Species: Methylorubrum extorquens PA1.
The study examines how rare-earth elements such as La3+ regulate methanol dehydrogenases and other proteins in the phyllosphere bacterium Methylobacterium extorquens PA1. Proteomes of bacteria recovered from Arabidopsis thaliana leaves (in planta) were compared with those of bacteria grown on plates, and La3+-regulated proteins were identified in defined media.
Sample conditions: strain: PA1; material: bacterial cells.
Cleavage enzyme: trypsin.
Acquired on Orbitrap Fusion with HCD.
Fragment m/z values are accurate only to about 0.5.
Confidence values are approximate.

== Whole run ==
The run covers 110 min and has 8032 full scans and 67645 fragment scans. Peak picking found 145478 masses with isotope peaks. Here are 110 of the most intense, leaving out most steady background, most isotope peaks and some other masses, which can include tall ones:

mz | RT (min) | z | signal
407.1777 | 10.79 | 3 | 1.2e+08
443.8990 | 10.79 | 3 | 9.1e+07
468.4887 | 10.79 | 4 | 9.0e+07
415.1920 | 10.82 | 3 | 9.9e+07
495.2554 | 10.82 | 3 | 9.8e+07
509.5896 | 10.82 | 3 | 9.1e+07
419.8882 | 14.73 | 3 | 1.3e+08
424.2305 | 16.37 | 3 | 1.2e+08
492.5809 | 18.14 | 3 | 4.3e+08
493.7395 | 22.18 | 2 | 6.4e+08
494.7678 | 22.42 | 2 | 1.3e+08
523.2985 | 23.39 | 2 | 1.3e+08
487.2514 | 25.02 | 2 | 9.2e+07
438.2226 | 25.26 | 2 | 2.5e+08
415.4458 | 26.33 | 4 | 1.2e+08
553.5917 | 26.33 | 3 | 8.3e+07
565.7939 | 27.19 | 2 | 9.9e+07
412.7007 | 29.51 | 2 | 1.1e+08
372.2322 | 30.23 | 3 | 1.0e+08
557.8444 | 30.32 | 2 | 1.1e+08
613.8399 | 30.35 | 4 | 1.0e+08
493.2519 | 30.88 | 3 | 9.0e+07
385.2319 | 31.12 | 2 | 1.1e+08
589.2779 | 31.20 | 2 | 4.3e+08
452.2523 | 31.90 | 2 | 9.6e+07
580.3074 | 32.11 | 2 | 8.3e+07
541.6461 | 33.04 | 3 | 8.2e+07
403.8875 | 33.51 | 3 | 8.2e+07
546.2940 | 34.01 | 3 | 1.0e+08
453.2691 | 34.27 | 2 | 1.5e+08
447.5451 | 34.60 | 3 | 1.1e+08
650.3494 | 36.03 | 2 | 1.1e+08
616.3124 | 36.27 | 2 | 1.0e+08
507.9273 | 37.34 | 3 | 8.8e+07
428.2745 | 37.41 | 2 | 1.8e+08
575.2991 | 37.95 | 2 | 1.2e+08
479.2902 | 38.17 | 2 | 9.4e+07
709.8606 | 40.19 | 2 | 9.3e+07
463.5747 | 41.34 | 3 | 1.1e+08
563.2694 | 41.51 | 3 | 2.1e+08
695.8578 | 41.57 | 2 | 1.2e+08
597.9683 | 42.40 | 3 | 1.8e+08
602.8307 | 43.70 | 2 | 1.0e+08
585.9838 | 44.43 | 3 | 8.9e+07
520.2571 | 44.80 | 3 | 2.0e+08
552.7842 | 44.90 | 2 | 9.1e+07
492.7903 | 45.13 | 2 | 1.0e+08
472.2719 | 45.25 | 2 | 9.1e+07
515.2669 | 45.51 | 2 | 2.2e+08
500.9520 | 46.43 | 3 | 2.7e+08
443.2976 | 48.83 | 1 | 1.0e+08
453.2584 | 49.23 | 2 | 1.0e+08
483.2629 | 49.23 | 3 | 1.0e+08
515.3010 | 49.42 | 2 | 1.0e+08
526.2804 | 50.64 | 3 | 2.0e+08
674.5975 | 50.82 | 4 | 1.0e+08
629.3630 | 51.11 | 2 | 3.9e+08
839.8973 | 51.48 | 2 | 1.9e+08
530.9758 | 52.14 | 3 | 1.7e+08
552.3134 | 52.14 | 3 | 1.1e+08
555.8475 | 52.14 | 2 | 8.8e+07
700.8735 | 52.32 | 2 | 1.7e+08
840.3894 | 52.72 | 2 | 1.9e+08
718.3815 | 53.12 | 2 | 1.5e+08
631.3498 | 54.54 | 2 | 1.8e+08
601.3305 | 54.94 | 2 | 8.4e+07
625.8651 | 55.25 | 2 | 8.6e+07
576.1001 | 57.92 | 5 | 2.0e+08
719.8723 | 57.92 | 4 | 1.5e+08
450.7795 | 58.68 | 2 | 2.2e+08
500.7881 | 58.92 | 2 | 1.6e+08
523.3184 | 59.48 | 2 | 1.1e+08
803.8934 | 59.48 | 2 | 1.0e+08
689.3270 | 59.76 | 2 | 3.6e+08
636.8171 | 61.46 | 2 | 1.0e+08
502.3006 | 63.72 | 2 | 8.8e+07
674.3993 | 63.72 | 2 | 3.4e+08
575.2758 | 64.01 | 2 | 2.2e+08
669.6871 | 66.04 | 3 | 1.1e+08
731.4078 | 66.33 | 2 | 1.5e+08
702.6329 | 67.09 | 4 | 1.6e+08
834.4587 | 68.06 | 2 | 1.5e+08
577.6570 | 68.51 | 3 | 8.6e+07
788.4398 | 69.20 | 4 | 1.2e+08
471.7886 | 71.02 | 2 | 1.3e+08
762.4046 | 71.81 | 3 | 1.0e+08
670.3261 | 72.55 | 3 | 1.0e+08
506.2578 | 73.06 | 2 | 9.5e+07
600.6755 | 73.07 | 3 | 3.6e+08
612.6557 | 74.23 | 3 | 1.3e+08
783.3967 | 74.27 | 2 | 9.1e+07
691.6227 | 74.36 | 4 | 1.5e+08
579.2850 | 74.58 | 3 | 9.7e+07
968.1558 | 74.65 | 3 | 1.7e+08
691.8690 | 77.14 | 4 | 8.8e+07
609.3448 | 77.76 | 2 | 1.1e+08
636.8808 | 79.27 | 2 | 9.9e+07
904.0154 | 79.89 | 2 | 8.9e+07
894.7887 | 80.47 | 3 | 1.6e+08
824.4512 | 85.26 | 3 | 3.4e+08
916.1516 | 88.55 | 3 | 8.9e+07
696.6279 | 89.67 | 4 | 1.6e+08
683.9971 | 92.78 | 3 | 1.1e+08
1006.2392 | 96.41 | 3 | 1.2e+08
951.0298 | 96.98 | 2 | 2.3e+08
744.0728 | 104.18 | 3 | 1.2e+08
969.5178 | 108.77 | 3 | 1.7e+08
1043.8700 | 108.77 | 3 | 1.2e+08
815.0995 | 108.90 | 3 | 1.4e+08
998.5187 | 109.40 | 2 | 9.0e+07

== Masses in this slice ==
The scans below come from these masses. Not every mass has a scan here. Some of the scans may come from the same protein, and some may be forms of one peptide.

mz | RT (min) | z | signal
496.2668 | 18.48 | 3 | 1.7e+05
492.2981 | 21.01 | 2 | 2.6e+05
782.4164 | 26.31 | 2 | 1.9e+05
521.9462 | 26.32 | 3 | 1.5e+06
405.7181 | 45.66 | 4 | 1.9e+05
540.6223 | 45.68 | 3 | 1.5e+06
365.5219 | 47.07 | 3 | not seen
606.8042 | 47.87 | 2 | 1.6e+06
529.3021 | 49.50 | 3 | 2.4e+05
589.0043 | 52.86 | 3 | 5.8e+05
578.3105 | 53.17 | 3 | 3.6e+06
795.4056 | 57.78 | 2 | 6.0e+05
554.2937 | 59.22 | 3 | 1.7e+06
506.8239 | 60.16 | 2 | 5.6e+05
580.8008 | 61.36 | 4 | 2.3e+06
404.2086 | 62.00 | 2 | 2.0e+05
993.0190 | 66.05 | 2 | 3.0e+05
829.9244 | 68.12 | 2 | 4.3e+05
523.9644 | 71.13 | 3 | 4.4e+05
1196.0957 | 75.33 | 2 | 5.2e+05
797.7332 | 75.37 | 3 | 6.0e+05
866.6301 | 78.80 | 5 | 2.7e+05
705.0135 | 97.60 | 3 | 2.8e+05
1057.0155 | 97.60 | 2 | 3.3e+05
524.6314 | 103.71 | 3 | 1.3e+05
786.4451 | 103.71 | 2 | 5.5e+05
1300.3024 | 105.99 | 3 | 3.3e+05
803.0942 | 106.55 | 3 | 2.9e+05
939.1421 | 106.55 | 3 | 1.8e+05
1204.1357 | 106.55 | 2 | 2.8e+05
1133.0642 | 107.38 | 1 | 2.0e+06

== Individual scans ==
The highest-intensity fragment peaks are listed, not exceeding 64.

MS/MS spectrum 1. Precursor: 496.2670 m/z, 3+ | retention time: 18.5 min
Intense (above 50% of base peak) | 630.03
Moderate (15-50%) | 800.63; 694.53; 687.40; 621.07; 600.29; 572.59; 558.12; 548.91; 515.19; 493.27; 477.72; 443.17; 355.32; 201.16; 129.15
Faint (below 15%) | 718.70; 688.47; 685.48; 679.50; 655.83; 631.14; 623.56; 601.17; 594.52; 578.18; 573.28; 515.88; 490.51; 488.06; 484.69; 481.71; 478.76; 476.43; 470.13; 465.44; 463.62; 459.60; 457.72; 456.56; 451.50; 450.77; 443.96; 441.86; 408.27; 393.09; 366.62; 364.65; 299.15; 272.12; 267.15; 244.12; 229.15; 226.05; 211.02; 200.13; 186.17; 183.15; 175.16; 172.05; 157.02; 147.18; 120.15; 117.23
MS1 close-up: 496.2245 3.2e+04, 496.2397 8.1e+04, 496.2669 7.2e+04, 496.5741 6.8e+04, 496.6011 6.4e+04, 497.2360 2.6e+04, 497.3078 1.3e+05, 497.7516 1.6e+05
Best match: EVGSEGKLGGQAQVK (confidence 99%)
Annotation:
- 129.15: y1-H2O
- 147.18: y1
- 201.16: a2
- 229.15: b2
- 457.72: b10^2+
- 490.51: precursor-H2O^3+
- 493.27: y10^2+
- 558.12: y11^2+
- 573.28: y5
- 630.03: y13^2+
- 679.50: y14^2+
- 687.40: y7 or b7
- 800.63: y8 or b8

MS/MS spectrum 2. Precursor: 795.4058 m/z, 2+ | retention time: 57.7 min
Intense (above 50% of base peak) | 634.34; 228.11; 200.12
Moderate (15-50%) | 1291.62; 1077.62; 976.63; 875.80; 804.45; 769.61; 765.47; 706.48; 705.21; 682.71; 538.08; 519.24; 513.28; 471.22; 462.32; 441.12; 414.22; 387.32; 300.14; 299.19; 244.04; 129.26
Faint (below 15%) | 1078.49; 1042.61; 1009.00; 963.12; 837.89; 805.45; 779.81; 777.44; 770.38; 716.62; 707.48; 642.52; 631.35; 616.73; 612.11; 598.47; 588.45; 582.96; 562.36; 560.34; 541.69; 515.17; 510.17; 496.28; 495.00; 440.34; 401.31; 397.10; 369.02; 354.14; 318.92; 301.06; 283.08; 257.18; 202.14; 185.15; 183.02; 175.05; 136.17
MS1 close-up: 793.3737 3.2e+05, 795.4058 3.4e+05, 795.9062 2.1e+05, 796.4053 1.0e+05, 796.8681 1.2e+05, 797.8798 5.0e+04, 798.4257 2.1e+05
Best match: NIADVTTAVAN[Deamidated]GDLSK (confidence 98%)
Annotation:
- 200.12: a2
- 228.11: b2
- 299.19: b3
- 397.10: b4-NH3
- 414.22: b4
- 462.32: y4
- 496.28: b5-NH3
- 513.28: b5
- 519.24: y5
- 634.34: y6
- 705.21: y7
- 804.45: y8
- 805.45: y8 M+1
- 976.63: y10
- 1077.62: y11
- 1078.49: y11 M+1
- 1291.62: y13

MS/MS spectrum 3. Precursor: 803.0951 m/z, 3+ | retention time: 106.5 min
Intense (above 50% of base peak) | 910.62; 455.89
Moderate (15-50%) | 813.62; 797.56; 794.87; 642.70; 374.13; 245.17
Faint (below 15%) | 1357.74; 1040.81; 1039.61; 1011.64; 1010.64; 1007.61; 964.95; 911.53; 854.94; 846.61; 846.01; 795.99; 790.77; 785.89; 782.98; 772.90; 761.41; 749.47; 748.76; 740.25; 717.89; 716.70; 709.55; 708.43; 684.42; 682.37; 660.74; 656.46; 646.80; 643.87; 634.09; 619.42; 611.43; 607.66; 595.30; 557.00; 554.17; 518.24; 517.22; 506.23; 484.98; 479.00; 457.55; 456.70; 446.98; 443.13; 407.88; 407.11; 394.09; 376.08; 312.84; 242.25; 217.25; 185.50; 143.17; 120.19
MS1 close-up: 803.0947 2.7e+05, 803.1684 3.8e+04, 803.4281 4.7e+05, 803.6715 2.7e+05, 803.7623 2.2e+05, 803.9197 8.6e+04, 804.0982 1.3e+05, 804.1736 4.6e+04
Best match: VGTGSTFTLFLPFEPPAQALTGR (confidence 90%)
Annotation:
- 120.19: immonium F
- 374.13: a5
- 455.89: y9^2+
- 611.43: b12^2+
- 642.70: y12^2+
- 749.47: b14^2+
- 797.56: precursor-H2O^3+
- 813.62: y8
- 910.62: y9
- 911.53: y9 M+1
- 1011.64: b10
- 1039.61: y10

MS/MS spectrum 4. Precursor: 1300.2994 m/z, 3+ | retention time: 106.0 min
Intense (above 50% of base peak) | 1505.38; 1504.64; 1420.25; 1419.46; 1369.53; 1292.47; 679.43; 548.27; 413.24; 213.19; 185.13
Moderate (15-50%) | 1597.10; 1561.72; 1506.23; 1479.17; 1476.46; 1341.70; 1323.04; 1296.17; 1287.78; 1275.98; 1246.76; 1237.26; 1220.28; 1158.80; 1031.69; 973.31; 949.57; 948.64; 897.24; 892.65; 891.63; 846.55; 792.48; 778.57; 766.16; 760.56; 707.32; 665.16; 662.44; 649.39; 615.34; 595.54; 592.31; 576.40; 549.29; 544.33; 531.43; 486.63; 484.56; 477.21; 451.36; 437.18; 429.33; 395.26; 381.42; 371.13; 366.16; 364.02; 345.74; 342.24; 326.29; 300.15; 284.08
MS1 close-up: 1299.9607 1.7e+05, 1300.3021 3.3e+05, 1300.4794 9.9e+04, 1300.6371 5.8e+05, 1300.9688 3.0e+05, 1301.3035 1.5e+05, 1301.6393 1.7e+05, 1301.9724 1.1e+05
Best match: none found

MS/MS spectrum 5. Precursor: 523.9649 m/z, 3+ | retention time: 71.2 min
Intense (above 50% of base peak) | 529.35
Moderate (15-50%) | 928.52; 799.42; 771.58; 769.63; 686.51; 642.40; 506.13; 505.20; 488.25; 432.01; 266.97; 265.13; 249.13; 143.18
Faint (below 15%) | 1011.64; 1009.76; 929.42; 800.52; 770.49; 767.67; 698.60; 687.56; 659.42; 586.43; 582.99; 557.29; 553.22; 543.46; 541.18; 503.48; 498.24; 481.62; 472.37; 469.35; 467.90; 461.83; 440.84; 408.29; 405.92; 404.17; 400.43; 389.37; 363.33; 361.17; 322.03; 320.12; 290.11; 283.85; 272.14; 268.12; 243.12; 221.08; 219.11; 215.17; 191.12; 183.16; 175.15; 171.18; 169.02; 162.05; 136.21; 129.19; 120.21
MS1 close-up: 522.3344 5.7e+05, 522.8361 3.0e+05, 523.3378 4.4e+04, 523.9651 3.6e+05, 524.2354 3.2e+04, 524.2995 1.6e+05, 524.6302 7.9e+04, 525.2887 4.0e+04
Best match: RVGPFEIELPAVSR (confidence 99%)
Annotation:
- 120.21: immonium F
- 175.15: y1
- 265.13: y5^2+
- 361.17: y3
- 400.43: b7^2+
- 498.24: y9-H2O^2+
- 529.35: y5
- 557.29: b5
- 642.40: y6
- 686.51: b6
- 687.56: b6 M+1
- 799.42: b7
- 800.52: b7 M+1
- 928.52: b8
- 929.42: b8 M+1

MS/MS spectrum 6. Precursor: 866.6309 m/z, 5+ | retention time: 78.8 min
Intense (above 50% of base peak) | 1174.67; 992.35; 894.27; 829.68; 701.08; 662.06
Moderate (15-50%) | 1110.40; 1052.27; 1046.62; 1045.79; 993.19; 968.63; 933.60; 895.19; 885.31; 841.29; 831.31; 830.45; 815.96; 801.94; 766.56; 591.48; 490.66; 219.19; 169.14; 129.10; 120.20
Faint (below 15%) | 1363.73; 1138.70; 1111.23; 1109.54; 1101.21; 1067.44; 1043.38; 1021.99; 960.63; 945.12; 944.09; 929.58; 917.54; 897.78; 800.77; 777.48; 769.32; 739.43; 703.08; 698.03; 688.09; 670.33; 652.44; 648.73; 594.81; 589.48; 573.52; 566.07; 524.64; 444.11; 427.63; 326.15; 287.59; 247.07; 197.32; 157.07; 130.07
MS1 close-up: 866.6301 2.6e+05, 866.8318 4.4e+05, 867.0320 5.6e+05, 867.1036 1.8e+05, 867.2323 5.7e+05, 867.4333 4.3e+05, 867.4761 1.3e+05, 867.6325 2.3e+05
Best match: FVQTLKAEGDGLFDRPEWEQPVEGAEPDRAALADTPFAR (confidence 90%)
Annotation:
- 157.07: y1-H2O
- 197.32: y3^2+
- 219.19: a2
- 247.07: b2
- 589.48: b5
- 591.48: y5
- 594.81: y11^2+
- 652.44: y12^2+
- 662.06: y19^3+
- 701.08: y13^2+
- 777.48: y7
- 829.68: y16^2+
- 894.27: y17^2+
- 917.54: b8
- 992.35: y19^2+
- 1045.79: b18^2+
- 1101.21: b19-H2O^2+
- 1110.40: b19^2+

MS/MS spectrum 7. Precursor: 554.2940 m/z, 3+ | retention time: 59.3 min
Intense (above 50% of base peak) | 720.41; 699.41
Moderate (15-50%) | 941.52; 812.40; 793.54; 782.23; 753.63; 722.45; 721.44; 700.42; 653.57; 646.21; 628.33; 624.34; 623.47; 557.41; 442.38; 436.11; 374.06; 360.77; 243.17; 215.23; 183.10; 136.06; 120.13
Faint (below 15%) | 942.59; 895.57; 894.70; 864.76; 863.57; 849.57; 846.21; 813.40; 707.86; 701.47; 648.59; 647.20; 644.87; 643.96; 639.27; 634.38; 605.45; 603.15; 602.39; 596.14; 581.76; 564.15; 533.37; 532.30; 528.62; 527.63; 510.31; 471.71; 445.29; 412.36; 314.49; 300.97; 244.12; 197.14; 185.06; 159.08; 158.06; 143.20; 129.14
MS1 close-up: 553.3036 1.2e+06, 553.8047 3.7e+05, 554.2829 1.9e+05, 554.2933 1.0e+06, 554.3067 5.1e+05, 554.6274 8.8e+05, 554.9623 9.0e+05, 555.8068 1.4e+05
Best match: RVADDAALEPLFTSR (confidence 99%)
Annotation:
- 120.13: immonium F
- 360.77: y6^2+
- 442.38: b4
- 510.31: y4
- 557.41: b5
- 623.47: y5
- 628.33: b6
- 699.41: b7
- 720.41: y6
- 721.44: y6 M+1
- 812.40: b8
- 813.40: b8 M+1
- 849.57: y7
- 941.52: b9
- 942.59: b9 M+1

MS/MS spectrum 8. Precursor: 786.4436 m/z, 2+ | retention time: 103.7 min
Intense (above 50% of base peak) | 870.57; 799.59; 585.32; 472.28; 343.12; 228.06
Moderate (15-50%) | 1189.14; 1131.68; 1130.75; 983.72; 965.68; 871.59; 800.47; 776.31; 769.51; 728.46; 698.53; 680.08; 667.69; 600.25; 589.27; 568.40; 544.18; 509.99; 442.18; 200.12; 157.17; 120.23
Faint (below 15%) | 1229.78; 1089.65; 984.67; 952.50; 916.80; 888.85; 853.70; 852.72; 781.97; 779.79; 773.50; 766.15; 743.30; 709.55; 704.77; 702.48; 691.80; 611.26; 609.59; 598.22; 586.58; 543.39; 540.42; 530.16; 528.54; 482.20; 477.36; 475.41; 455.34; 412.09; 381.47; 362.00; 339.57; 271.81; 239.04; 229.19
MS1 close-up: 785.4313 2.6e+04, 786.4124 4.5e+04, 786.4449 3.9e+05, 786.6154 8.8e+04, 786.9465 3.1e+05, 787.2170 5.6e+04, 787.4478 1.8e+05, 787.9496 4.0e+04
Best match: NLDVFLATILPAER (confidence 99%)
Annotation:
- 120.23: immonium F
- 157.17: y1-H2O
- 200.12: a2
- 228.06: b2
- 343.12: b3
- 442.18: b4
- 455.34: y4-NH3
- 472.28: y4
- 568.40: y5-NH3
- 585.32: y5
- 589.27: b5
- 698.53: y6
- 702.48: b6
- 773.50: b7
- 799.59: y7
- 800.47: y7 M+1
- 870.57: y8
- 871.59: y8 M+1
- 965.68: y9-H2O
- 983.72: y9
- 984.67: y9 M+1
- 1130.75: y10
- 1131.68: y10 M+1
- 1229.78: y11

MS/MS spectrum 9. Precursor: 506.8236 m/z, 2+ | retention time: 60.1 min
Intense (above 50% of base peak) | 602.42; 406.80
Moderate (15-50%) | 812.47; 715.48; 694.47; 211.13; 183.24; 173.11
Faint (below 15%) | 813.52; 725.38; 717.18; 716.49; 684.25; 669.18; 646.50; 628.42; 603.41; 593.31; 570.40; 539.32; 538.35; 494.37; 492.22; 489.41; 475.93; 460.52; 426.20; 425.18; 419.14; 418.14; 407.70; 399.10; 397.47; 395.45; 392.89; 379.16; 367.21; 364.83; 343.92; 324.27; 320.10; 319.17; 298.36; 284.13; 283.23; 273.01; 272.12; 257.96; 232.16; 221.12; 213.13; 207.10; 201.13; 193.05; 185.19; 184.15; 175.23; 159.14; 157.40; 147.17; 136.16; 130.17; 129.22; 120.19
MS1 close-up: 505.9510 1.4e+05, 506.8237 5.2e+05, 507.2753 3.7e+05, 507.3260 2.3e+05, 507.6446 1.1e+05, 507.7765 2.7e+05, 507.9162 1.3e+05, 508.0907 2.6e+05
Best match: SLPLIAVTAK (confidence 99%)
Annotation:
- 130.17: y1-NH3
- 147.17: y1
- 173.11: a2
- 183.24: b2-H2O
- 201.13: b2
- 319.17: y3
- 406.80: y8^2+
- 489.41: y5
- 602.42: y6
- 603.41: y6 M+1
- 694.47: b7
- 715.48: y7
- 716.49: y7 M+1
- 812.47: y8
- 813.52: y8 M+1

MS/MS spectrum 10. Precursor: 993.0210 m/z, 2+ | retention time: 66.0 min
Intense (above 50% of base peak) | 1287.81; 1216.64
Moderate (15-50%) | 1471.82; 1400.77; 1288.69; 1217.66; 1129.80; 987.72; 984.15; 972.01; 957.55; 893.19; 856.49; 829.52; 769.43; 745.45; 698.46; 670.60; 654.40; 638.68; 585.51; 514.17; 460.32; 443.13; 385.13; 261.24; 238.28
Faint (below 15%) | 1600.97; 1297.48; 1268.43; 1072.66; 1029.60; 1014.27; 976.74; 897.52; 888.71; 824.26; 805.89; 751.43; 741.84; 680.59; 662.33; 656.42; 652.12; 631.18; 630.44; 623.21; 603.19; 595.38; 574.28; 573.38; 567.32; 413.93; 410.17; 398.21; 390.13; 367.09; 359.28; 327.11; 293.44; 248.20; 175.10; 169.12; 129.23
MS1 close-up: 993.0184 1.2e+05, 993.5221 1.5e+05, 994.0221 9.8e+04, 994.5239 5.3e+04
Best match: no reliable match

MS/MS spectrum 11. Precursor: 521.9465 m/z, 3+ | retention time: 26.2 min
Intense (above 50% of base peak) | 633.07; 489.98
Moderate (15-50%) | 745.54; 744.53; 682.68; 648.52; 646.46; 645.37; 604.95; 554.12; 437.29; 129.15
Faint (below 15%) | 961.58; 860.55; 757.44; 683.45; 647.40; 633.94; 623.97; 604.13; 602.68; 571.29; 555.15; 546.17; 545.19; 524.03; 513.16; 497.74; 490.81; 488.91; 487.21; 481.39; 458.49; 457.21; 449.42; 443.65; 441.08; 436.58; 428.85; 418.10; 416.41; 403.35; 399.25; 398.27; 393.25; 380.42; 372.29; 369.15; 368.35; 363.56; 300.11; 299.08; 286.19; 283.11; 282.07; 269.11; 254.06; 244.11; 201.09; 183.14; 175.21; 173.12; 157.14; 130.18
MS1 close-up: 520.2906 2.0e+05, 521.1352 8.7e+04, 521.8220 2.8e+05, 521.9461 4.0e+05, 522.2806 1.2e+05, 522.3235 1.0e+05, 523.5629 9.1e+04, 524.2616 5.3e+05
Best match: EAVGTQPPGRPLGER (confidence 99%)
Annotation:
- 157.14: y1-H2O
- 173.12: a2
- 175.21: y1
- 183.14: b2-H2O
- 201.09: b2
- 282.07: b3-H2O
- 457.21: y4-NH3
- 489.98: y9^2+
- 554.12: y10^2+
- 571.29: y5
- 604.13: y11^2+
- 623.97: y12-H2O^2+
- 633.07: y12^2+
- 682.68: y13^2+

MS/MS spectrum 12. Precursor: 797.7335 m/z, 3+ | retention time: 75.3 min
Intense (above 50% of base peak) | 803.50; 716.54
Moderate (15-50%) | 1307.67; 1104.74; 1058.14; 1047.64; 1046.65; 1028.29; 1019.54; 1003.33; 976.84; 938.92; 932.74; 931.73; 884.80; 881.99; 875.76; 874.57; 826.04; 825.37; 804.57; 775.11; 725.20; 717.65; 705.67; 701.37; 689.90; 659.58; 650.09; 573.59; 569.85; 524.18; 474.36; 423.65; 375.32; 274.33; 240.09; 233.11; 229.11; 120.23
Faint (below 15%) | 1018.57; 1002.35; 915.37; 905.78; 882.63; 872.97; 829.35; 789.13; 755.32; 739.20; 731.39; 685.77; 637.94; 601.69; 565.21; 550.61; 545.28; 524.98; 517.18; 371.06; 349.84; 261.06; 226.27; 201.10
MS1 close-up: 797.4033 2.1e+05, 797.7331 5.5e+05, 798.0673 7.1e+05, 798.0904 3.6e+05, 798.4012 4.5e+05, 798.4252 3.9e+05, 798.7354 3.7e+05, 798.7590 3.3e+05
Best match: MASVQSELEAVEVSGASGGGAVTVR (confidence 99%)
Annotation:
- 274.33: y2
- 375.32: y3
- 474.36: y4
- 550.61: y13-H2O^2+
- 573.59: b11^2+
- 637.94: b12^2+
- 659.58: y7
- 716.54: y8
- 717.65: y8 M+1
- 803.50: y9
- 804.57: y9 M+1
- 874.57: y10
- 931.73: y11
- 932.74: y11 M+1
- 1002.35: y21^2+
- 1018.57: y12 or a10
- 1046.65: b10
- 1047.64: b10 M+1

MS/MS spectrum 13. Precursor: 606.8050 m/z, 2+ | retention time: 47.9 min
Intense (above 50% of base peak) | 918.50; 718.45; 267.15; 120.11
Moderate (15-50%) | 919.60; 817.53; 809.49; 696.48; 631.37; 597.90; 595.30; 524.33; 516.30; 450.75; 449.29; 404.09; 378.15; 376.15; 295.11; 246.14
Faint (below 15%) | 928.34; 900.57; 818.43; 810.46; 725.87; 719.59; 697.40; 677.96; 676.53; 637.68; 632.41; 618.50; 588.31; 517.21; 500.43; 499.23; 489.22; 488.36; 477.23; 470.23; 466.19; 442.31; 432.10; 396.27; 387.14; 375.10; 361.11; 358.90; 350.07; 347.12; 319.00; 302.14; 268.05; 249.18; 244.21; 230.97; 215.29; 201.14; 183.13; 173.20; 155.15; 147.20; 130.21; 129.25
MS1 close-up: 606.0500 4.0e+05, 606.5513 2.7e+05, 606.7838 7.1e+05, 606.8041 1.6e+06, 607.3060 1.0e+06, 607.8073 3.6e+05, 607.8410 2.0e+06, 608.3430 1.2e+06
Best match: FFTVSDAQAAR (confidence 99%)
Annotation:
- 246.14: y2
- 267.15: a2
- 295.11: b2
- 378.15: b3-H2O
- 396.27: b3
- 477.23: b4-H2O
- 516.30: y5
- 517.21: y5 M+1
- 524.33: y10-H2O^2+
- 597.90: precursor-H2O^2+
- 631.37: y6
- 632.41: y6 M+1
- 718.45: y7
- 719.59: y7 M+1
- 817.53: y8
- 818.43: y8 M+1
- 918.50: y9
- 919.60: y9 M+1

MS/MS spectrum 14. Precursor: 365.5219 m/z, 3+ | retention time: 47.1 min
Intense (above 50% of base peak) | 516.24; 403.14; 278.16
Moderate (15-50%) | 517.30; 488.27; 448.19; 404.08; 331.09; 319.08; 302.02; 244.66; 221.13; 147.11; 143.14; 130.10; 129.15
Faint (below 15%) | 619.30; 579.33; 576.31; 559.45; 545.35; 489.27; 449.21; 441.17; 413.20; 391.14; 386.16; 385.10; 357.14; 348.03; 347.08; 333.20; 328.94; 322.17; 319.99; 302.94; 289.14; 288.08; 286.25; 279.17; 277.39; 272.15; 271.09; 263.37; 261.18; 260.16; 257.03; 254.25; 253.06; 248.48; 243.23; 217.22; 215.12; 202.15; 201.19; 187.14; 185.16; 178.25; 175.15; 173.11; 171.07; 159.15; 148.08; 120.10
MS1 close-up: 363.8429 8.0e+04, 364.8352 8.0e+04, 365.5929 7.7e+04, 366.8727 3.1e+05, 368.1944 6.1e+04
Best match: MRDLMGIMK (confidence 99%)
Annotation:
- 129.15: y1-H2O
- 147.11: y1
- 202.15: b3^2+
- 260.16: a2 or y2-H2O
- 271.09: b2-NH3
- 278.16: y2
- 288.08: b2
- 385.10: b3-H2O
- 386.16: b3-NH3
- 391.14: y3
- 403.14: b3
- 404.08: b3 M+1
- 448.19: y4
- 449.21: y4 M+1
- 516.24: b4
- 579.33: y5

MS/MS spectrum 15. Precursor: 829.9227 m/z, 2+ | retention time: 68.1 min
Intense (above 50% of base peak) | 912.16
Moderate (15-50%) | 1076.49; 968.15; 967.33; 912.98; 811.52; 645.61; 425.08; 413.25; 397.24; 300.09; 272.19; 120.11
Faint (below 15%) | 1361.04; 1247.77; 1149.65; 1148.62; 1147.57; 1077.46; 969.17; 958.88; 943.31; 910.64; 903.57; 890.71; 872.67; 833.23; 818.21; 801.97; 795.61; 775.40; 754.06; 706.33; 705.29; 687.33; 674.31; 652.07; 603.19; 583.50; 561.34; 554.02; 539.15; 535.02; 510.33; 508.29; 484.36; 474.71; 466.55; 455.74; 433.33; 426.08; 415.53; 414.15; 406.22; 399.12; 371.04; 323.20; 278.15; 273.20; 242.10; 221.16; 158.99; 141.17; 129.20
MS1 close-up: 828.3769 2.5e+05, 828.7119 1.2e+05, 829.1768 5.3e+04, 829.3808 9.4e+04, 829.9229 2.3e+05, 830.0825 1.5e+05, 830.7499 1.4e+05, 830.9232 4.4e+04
Best match: IWLVAGEDSGDQLGAK (confidence 90%)
Annotation:
- 158.99: immonium W
- 272.19: a2
- 300.09: b2
- 413.25: b3
- 414.15: b3 M+1
- 484.36: a4
- 510.33: y10^2+
- 583.50: b5
- 775.40: y8
- 1076.49: y11
- 1077.46: y11 M+1
- 1147.57: y12

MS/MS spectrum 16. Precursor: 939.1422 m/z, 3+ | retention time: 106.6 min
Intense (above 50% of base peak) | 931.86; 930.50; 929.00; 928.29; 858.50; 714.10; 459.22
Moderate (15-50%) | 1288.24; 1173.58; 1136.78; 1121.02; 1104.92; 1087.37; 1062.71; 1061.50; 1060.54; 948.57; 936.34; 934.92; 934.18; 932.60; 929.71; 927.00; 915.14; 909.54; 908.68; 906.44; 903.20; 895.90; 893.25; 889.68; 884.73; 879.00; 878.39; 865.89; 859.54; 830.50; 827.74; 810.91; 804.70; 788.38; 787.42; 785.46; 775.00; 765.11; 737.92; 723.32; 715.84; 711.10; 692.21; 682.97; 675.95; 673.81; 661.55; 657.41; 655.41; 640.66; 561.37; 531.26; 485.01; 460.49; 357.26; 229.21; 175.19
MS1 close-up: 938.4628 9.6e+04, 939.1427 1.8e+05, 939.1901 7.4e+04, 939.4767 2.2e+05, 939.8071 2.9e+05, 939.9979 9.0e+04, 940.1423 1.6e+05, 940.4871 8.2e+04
Best match: VEGVAGTWADLTDNVNLMAANLTGQVR (confidence 90%)
Annotation:
- 175.19: y1
- 229.21: b2
- 459.22: y4
- 655.41: y6-H2O
- 765.11: b15^2+
- 787.42: y7
- 858.50: y8
- 859.54: y8 M+1
- 878.39: b17^2+
- 929.71: y9
- 934.92: b18-H2O^2+
- 1060.54: y10
- 1061.50: y10 M+1
- 1173.58: y11

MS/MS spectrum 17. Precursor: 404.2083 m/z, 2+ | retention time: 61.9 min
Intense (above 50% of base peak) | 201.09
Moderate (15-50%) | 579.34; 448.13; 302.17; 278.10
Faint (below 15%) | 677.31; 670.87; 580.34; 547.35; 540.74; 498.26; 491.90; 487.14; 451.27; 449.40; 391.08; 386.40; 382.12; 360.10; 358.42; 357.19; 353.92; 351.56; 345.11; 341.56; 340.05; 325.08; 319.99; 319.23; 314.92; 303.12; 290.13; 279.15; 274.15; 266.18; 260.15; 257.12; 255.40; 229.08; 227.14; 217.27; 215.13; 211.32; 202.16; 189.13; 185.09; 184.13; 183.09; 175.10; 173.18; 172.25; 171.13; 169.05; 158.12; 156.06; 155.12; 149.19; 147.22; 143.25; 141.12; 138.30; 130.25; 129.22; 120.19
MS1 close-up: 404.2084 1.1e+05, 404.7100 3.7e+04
Against scan 14, this peptide measures about 287.14 Da lighter. Recurring here: scan 14's y1, y2, y3, y4 and y5. Moved by the same mass: scan 14's b4 to 229.08 (b2 here).
Best match: DLMGIMK (confidence 80%)
Annotation:
- 129.22: y1-H2O
- 147.22: y1
- 201.09: a2
- 229.08: b2
- 260.15: y2-H2O
- 278.10: y2
- 360.10: b3
- 391.08: y3
- 448.13: y4
- 579.34: y5
- 580.34: y5 M+1

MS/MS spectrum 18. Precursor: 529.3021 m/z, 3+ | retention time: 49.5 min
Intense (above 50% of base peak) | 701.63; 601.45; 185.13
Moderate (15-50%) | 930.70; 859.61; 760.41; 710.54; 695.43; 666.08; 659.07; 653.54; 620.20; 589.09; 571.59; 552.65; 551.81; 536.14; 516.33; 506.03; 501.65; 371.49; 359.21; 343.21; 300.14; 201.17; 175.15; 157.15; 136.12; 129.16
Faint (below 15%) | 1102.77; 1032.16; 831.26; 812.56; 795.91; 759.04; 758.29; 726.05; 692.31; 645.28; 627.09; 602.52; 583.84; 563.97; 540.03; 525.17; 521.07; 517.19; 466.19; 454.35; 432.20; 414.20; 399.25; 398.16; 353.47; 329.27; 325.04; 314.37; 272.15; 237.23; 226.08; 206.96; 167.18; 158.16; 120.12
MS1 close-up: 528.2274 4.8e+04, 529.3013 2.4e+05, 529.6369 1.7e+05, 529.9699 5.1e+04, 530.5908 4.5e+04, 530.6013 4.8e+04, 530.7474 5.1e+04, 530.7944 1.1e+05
Best match: AIAEVATAVTKGDLAR (confidence 99%)
Annotation:
- 157.15: a2 or y1-H2O
- 167.18: b2-H2O
- 175.15: y1
- 185.13: b2
- 359.21: y3
- 466.19: b5-H2O or y9^2+
- 506.03: y15^3+
- 516.33: y10^2+
- 551.81: y11^2+
- 601.45: y12^2+
- 666.08: y13^2+
- 701.63: y14^2+
- 758.29: y15^2+
- 760.41: y7
- 859.61: y8
- 930.70: y9
- 1102.77: y11

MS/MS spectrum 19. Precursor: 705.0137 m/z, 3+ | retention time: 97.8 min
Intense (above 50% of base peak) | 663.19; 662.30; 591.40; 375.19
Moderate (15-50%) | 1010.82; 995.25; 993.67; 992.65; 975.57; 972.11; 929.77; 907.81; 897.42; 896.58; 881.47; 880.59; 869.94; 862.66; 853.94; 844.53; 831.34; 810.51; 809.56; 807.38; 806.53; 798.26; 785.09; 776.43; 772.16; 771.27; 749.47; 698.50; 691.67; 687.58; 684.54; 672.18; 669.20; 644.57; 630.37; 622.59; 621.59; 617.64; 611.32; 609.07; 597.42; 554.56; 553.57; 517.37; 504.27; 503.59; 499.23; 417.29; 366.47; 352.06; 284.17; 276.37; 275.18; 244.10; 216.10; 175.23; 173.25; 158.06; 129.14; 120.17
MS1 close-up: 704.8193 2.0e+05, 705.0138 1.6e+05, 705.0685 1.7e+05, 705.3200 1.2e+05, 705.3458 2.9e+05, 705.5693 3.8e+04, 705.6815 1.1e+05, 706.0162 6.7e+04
Best match: STINTMVDQLNSFASEVTR (confidence 99%)
Annotation:
- 120.17: immonium F
- 175.23: y1
- 276.37: y2
- 284.17: b3-H2O
- 375.19: y3
- 504.27: y4
- 517.37: b5
- 591.40: y5
- 630.37: b6-H2O
- 662.30: y6
- 809.56: y7
- 810.51: y7 M+1
- 844.53: b8-H2O
- 862.66: b8
- 869.94: b16^2+
- 896.58: y8
- 897.42: y8 M+1
- 1010.82: y9

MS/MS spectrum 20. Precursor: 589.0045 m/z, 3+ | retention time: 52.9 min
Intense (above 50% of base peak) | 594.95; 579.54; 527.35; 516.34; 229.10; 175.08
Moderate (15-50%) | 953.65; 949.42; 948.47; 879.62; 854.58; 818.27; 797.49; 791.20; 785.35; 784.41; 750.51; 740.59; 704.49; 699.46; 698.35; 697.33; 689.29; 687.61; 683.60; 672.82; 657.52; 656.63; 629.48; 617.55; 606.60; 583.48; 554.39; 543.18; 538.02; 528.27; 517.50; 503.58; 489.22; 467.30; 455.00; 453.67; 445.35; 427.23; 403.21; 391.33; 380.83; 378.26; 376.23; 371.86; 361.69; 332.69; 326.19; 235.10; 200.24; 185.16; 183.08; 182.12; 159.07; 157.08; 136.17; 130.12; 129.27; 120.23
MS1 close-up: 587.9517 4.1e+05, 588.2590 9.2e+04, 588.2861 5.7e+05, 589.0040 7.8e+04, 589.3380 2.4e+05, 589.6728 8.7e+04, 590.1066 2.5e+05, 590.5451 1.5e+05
Best match: AINRVPVEEQILVER (confidence 99%)
Annotation:
- 157.08: a2 or y1-H2O
- 175.08: y1
- 185.16: b2
- 326.19: b6^2+
- 376.23: b7^2+
- 403.21: y3
- 516.34: y4
- 554.39: b5
- 606.60: y10^2+
- 629.48: y5
- 750.51: b7
- 791.20: y13^2+
- 879.62: b8

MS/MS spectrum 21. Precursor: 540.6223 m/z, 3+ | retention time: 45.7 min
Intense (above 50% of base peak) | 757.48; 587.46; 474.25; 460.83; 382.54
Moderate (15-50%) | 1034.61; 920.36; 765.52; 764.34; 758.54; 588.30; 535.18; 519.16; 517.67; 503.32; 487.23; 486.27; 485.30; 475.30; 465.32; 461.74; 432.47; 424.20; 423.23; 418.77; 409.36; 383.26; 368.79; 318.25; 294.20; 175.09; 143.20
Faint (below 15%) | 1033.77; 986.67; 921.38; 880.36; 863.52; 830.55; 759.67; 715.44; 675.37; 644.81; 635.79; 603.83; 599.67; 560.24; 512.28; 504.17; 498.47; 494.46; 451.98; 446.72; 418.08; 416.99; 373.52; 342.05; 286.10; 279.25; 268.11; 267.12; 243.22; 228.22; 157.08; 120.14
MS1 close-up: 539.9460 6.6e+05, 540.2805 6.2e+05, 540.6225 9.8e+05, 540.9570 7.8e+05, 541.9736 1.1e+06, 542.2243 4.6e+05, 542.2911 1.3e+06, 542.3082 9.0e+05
Best match: ERHPDEVGLLGLER (confidence 99%)
Annotation:
- 157.08: y1-H2O
- 175.09: y1
- 268.11: b2-H2O
- 286.10: b2 or y2-H2O
- 294.20: y5^2+
- 318.25: b5^2+
- 382.54: b6^2+ or b10^3+
- 423.23: b3
- 432.47: b7^2+
- 460.83: b8^2+
- 474.25: y4
- 475.30: y4 M+1
- 587.46: y5
- 599.67: y11^2+
- 757.48: y7
- 758.54: y7 M+1
- 764.34: b6
- 863.52: b7
- 920.36: b8
- 921.38: b8 M+1

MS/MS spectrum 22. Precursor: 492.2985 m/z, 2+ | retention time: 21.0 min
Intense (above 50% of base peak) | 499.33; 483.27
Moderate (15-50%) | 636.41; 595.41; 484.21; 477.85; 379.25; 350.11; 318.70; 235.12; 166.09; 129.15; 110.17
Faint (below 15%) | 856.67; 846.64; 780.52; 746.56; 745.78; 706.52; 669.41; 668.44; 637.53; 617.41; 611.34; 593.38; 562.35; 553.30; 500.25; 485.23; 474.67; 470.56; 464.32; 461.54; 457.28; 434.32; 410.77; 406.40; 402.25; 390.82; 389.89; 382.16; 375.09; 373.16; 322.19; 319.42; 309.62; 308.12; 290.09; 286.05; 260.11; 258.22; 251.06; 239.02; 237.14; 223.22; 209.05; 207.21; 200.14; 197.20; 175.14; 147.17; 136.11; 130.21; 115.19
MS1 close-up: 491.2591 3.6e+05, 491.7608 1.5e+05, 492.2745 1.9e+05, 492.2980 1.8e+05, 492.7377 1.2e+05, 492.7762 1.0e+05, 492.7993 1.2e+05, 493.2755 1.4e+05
Best match: HTASTIILK (confidence 95%)
Annotation:
- 129.15: y1-H2O
- 147.17: y1
- 239.02: b2
- 260.11: y2
- 379.25: b4-H2O
- 483.27: precursor-H2O^2+
- 593.38: b6-H2O
- 611.34: b6
- 706.52: b7-H2O
- 846.64: y8

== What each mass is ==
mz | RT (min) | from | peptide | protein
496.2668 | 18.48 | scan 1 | EVGSEGKLGGQAQVK | histidine kinase (A0AAX3WLS2)
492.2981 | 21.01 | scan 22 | HTASTIILK | histidine kinase (A0AAX3WLS2)
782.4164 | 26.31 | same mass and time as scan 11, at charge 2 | EAVGTQPPGRPLGER | Uncharacterized protein (A0A1S1P0F8)
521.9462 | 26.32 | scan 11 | EAVGTQPPGRPLGER | Uncharacterized protein (A0A1S1P0F8)
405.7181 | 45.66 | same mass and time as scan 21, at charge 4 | ERHPDEVGLLGLER | CYTH and CHAD domain-containing protein (A0AAX3WC75)
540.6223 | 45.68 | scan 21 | ERHPDEVGLLGLER | CYTH and CHAD domain-containing protein (A0AAX3WC75)
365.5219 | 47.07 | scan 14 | MRDLMGIMK | Nucleoid-associated protein BK022_10135 (A0A1S1P191)
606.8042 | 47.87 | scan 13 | FFTVSDAQAAR | Cation/acetate symporter ActP (A0AAX3W925)
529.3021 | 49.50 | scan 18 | AIAEVATAVTKGDLAR | histidine kinase (A0AAX3WLS2)
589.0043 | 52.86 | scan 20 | AINRVPVEEQILVER | histidine kinase (A0AAX3WLS2)
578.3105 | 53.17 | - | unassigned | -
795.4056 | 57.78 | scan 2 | NIADVTTAVAN[Deamidated]GDLSK | histidine kinase (A0AAX3WLS2)
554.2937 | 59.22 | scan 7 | RVADDAALEPLFTSR | CYTH and CHAD domain-containing protein (A0AAX3WC75)
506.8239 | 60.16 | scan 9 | SLPLIAVTAK | histidine kinase (A0AAX3WLS2)
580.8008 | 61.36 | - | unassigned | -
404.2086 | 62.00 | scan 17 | DLMGIMK (uncertain) | Nucleoid-associated protein BK022_10135 (A0A1S1P191), if the peptide is right
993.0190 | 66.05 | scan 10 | unassigned | -
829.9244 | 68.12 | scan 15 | IWLVAGEDSGDQLGAK | lpxB
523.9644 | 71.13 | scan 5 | RVGPFEIELPAVSR | lpxB
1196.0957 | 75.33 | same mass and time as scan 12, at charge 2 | MASVQSELEAVEVSGASGGGAVTVR | Nucleoid-associated protein BK022_10135 (A0A1S1P191)
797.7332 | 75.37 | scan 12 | MASVQSELEAVEVSGASGGGAVTVR | Nucleoid-associated protein BK022_10135 (A0A1S1P191)
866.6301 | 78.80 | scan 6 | FVQTLKAEGDGLFDRPEWEQPVEGAEPDRAALADTPFAR | CYTH and CHAD domain-containing protein (A0AAX3WC75)
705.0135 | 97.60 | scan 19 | STINTMVDQLNSFASEVTR | histidine kinase (A0AAX3WLS2)
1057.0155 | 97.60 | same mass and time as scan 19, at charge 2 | STINTMVDQLNSFASEVTR | histidine kinase (A0AAX3WLS2)
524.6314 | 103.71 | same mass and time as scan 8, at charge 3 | NLDVFLATILPAER | CYTH and CHAD domain-containing protein (A0AAX3WC75)
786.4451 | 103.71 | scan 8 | NLDVFLATILPAER | CYTH and CHAD domain-containing protein (A0AAX3WC75)
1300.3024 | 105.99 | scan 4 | unassigned | -
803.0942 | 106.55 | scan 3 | VGTGSTFTLFLPFEPPAQALTGR | histidine kinase (A0AAX3WLS2)
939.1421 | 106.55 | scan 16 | VEGVAGTWADLTDNVNLMAANLTGQVR | histidine kinase (A0AAX3WLS2)
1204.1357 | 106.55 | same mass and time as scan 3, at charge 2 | VGTGSTFTLFLPFEPPAQALTGR | histidine kinase (A0AAX3WLS2)
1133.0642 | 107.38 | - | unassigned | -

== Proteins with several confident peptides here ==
- Scans 1, 2, 3, 9, 16, 18, 19, 20 and 22: 9 peptides of histidine kinase (KEC54_09565, A0AAX3WLS2, Methylorubrum extorquens). These scans cover residues 161-175, 231-249, 477-492, 542-568, 937-952, 1467-1489, 1744-1752, 1771-1785 and 1868-1877 of its 1937 residues.
- Scans 5 and 15: 2 peptides of Lipid-A-disaccharide synthase (lpxB, A0AAX3WGX4, Methylorubrum extorquens). These scans cover residues 6-21 and 221-234 of its 386 residues.
- Scans 6, 7, 8 and 21: 4 peptides of CYTH and CHAD domain-containing protein (KEC54_17085, A0AAX3WC75, Methylorubrum extorquens). These scans cover residues 66-119 and 295-322 of its 512 residues.
- Scans 12 and 14: 2 peptides of Nucleoid-associated protein BK022_10135 (BK022_10135, A0A1S1P191, Methylorubrum extorquens). These scans cover residues 1-9 and 18-42 of its 107 residues. Scan 17 may belong here too.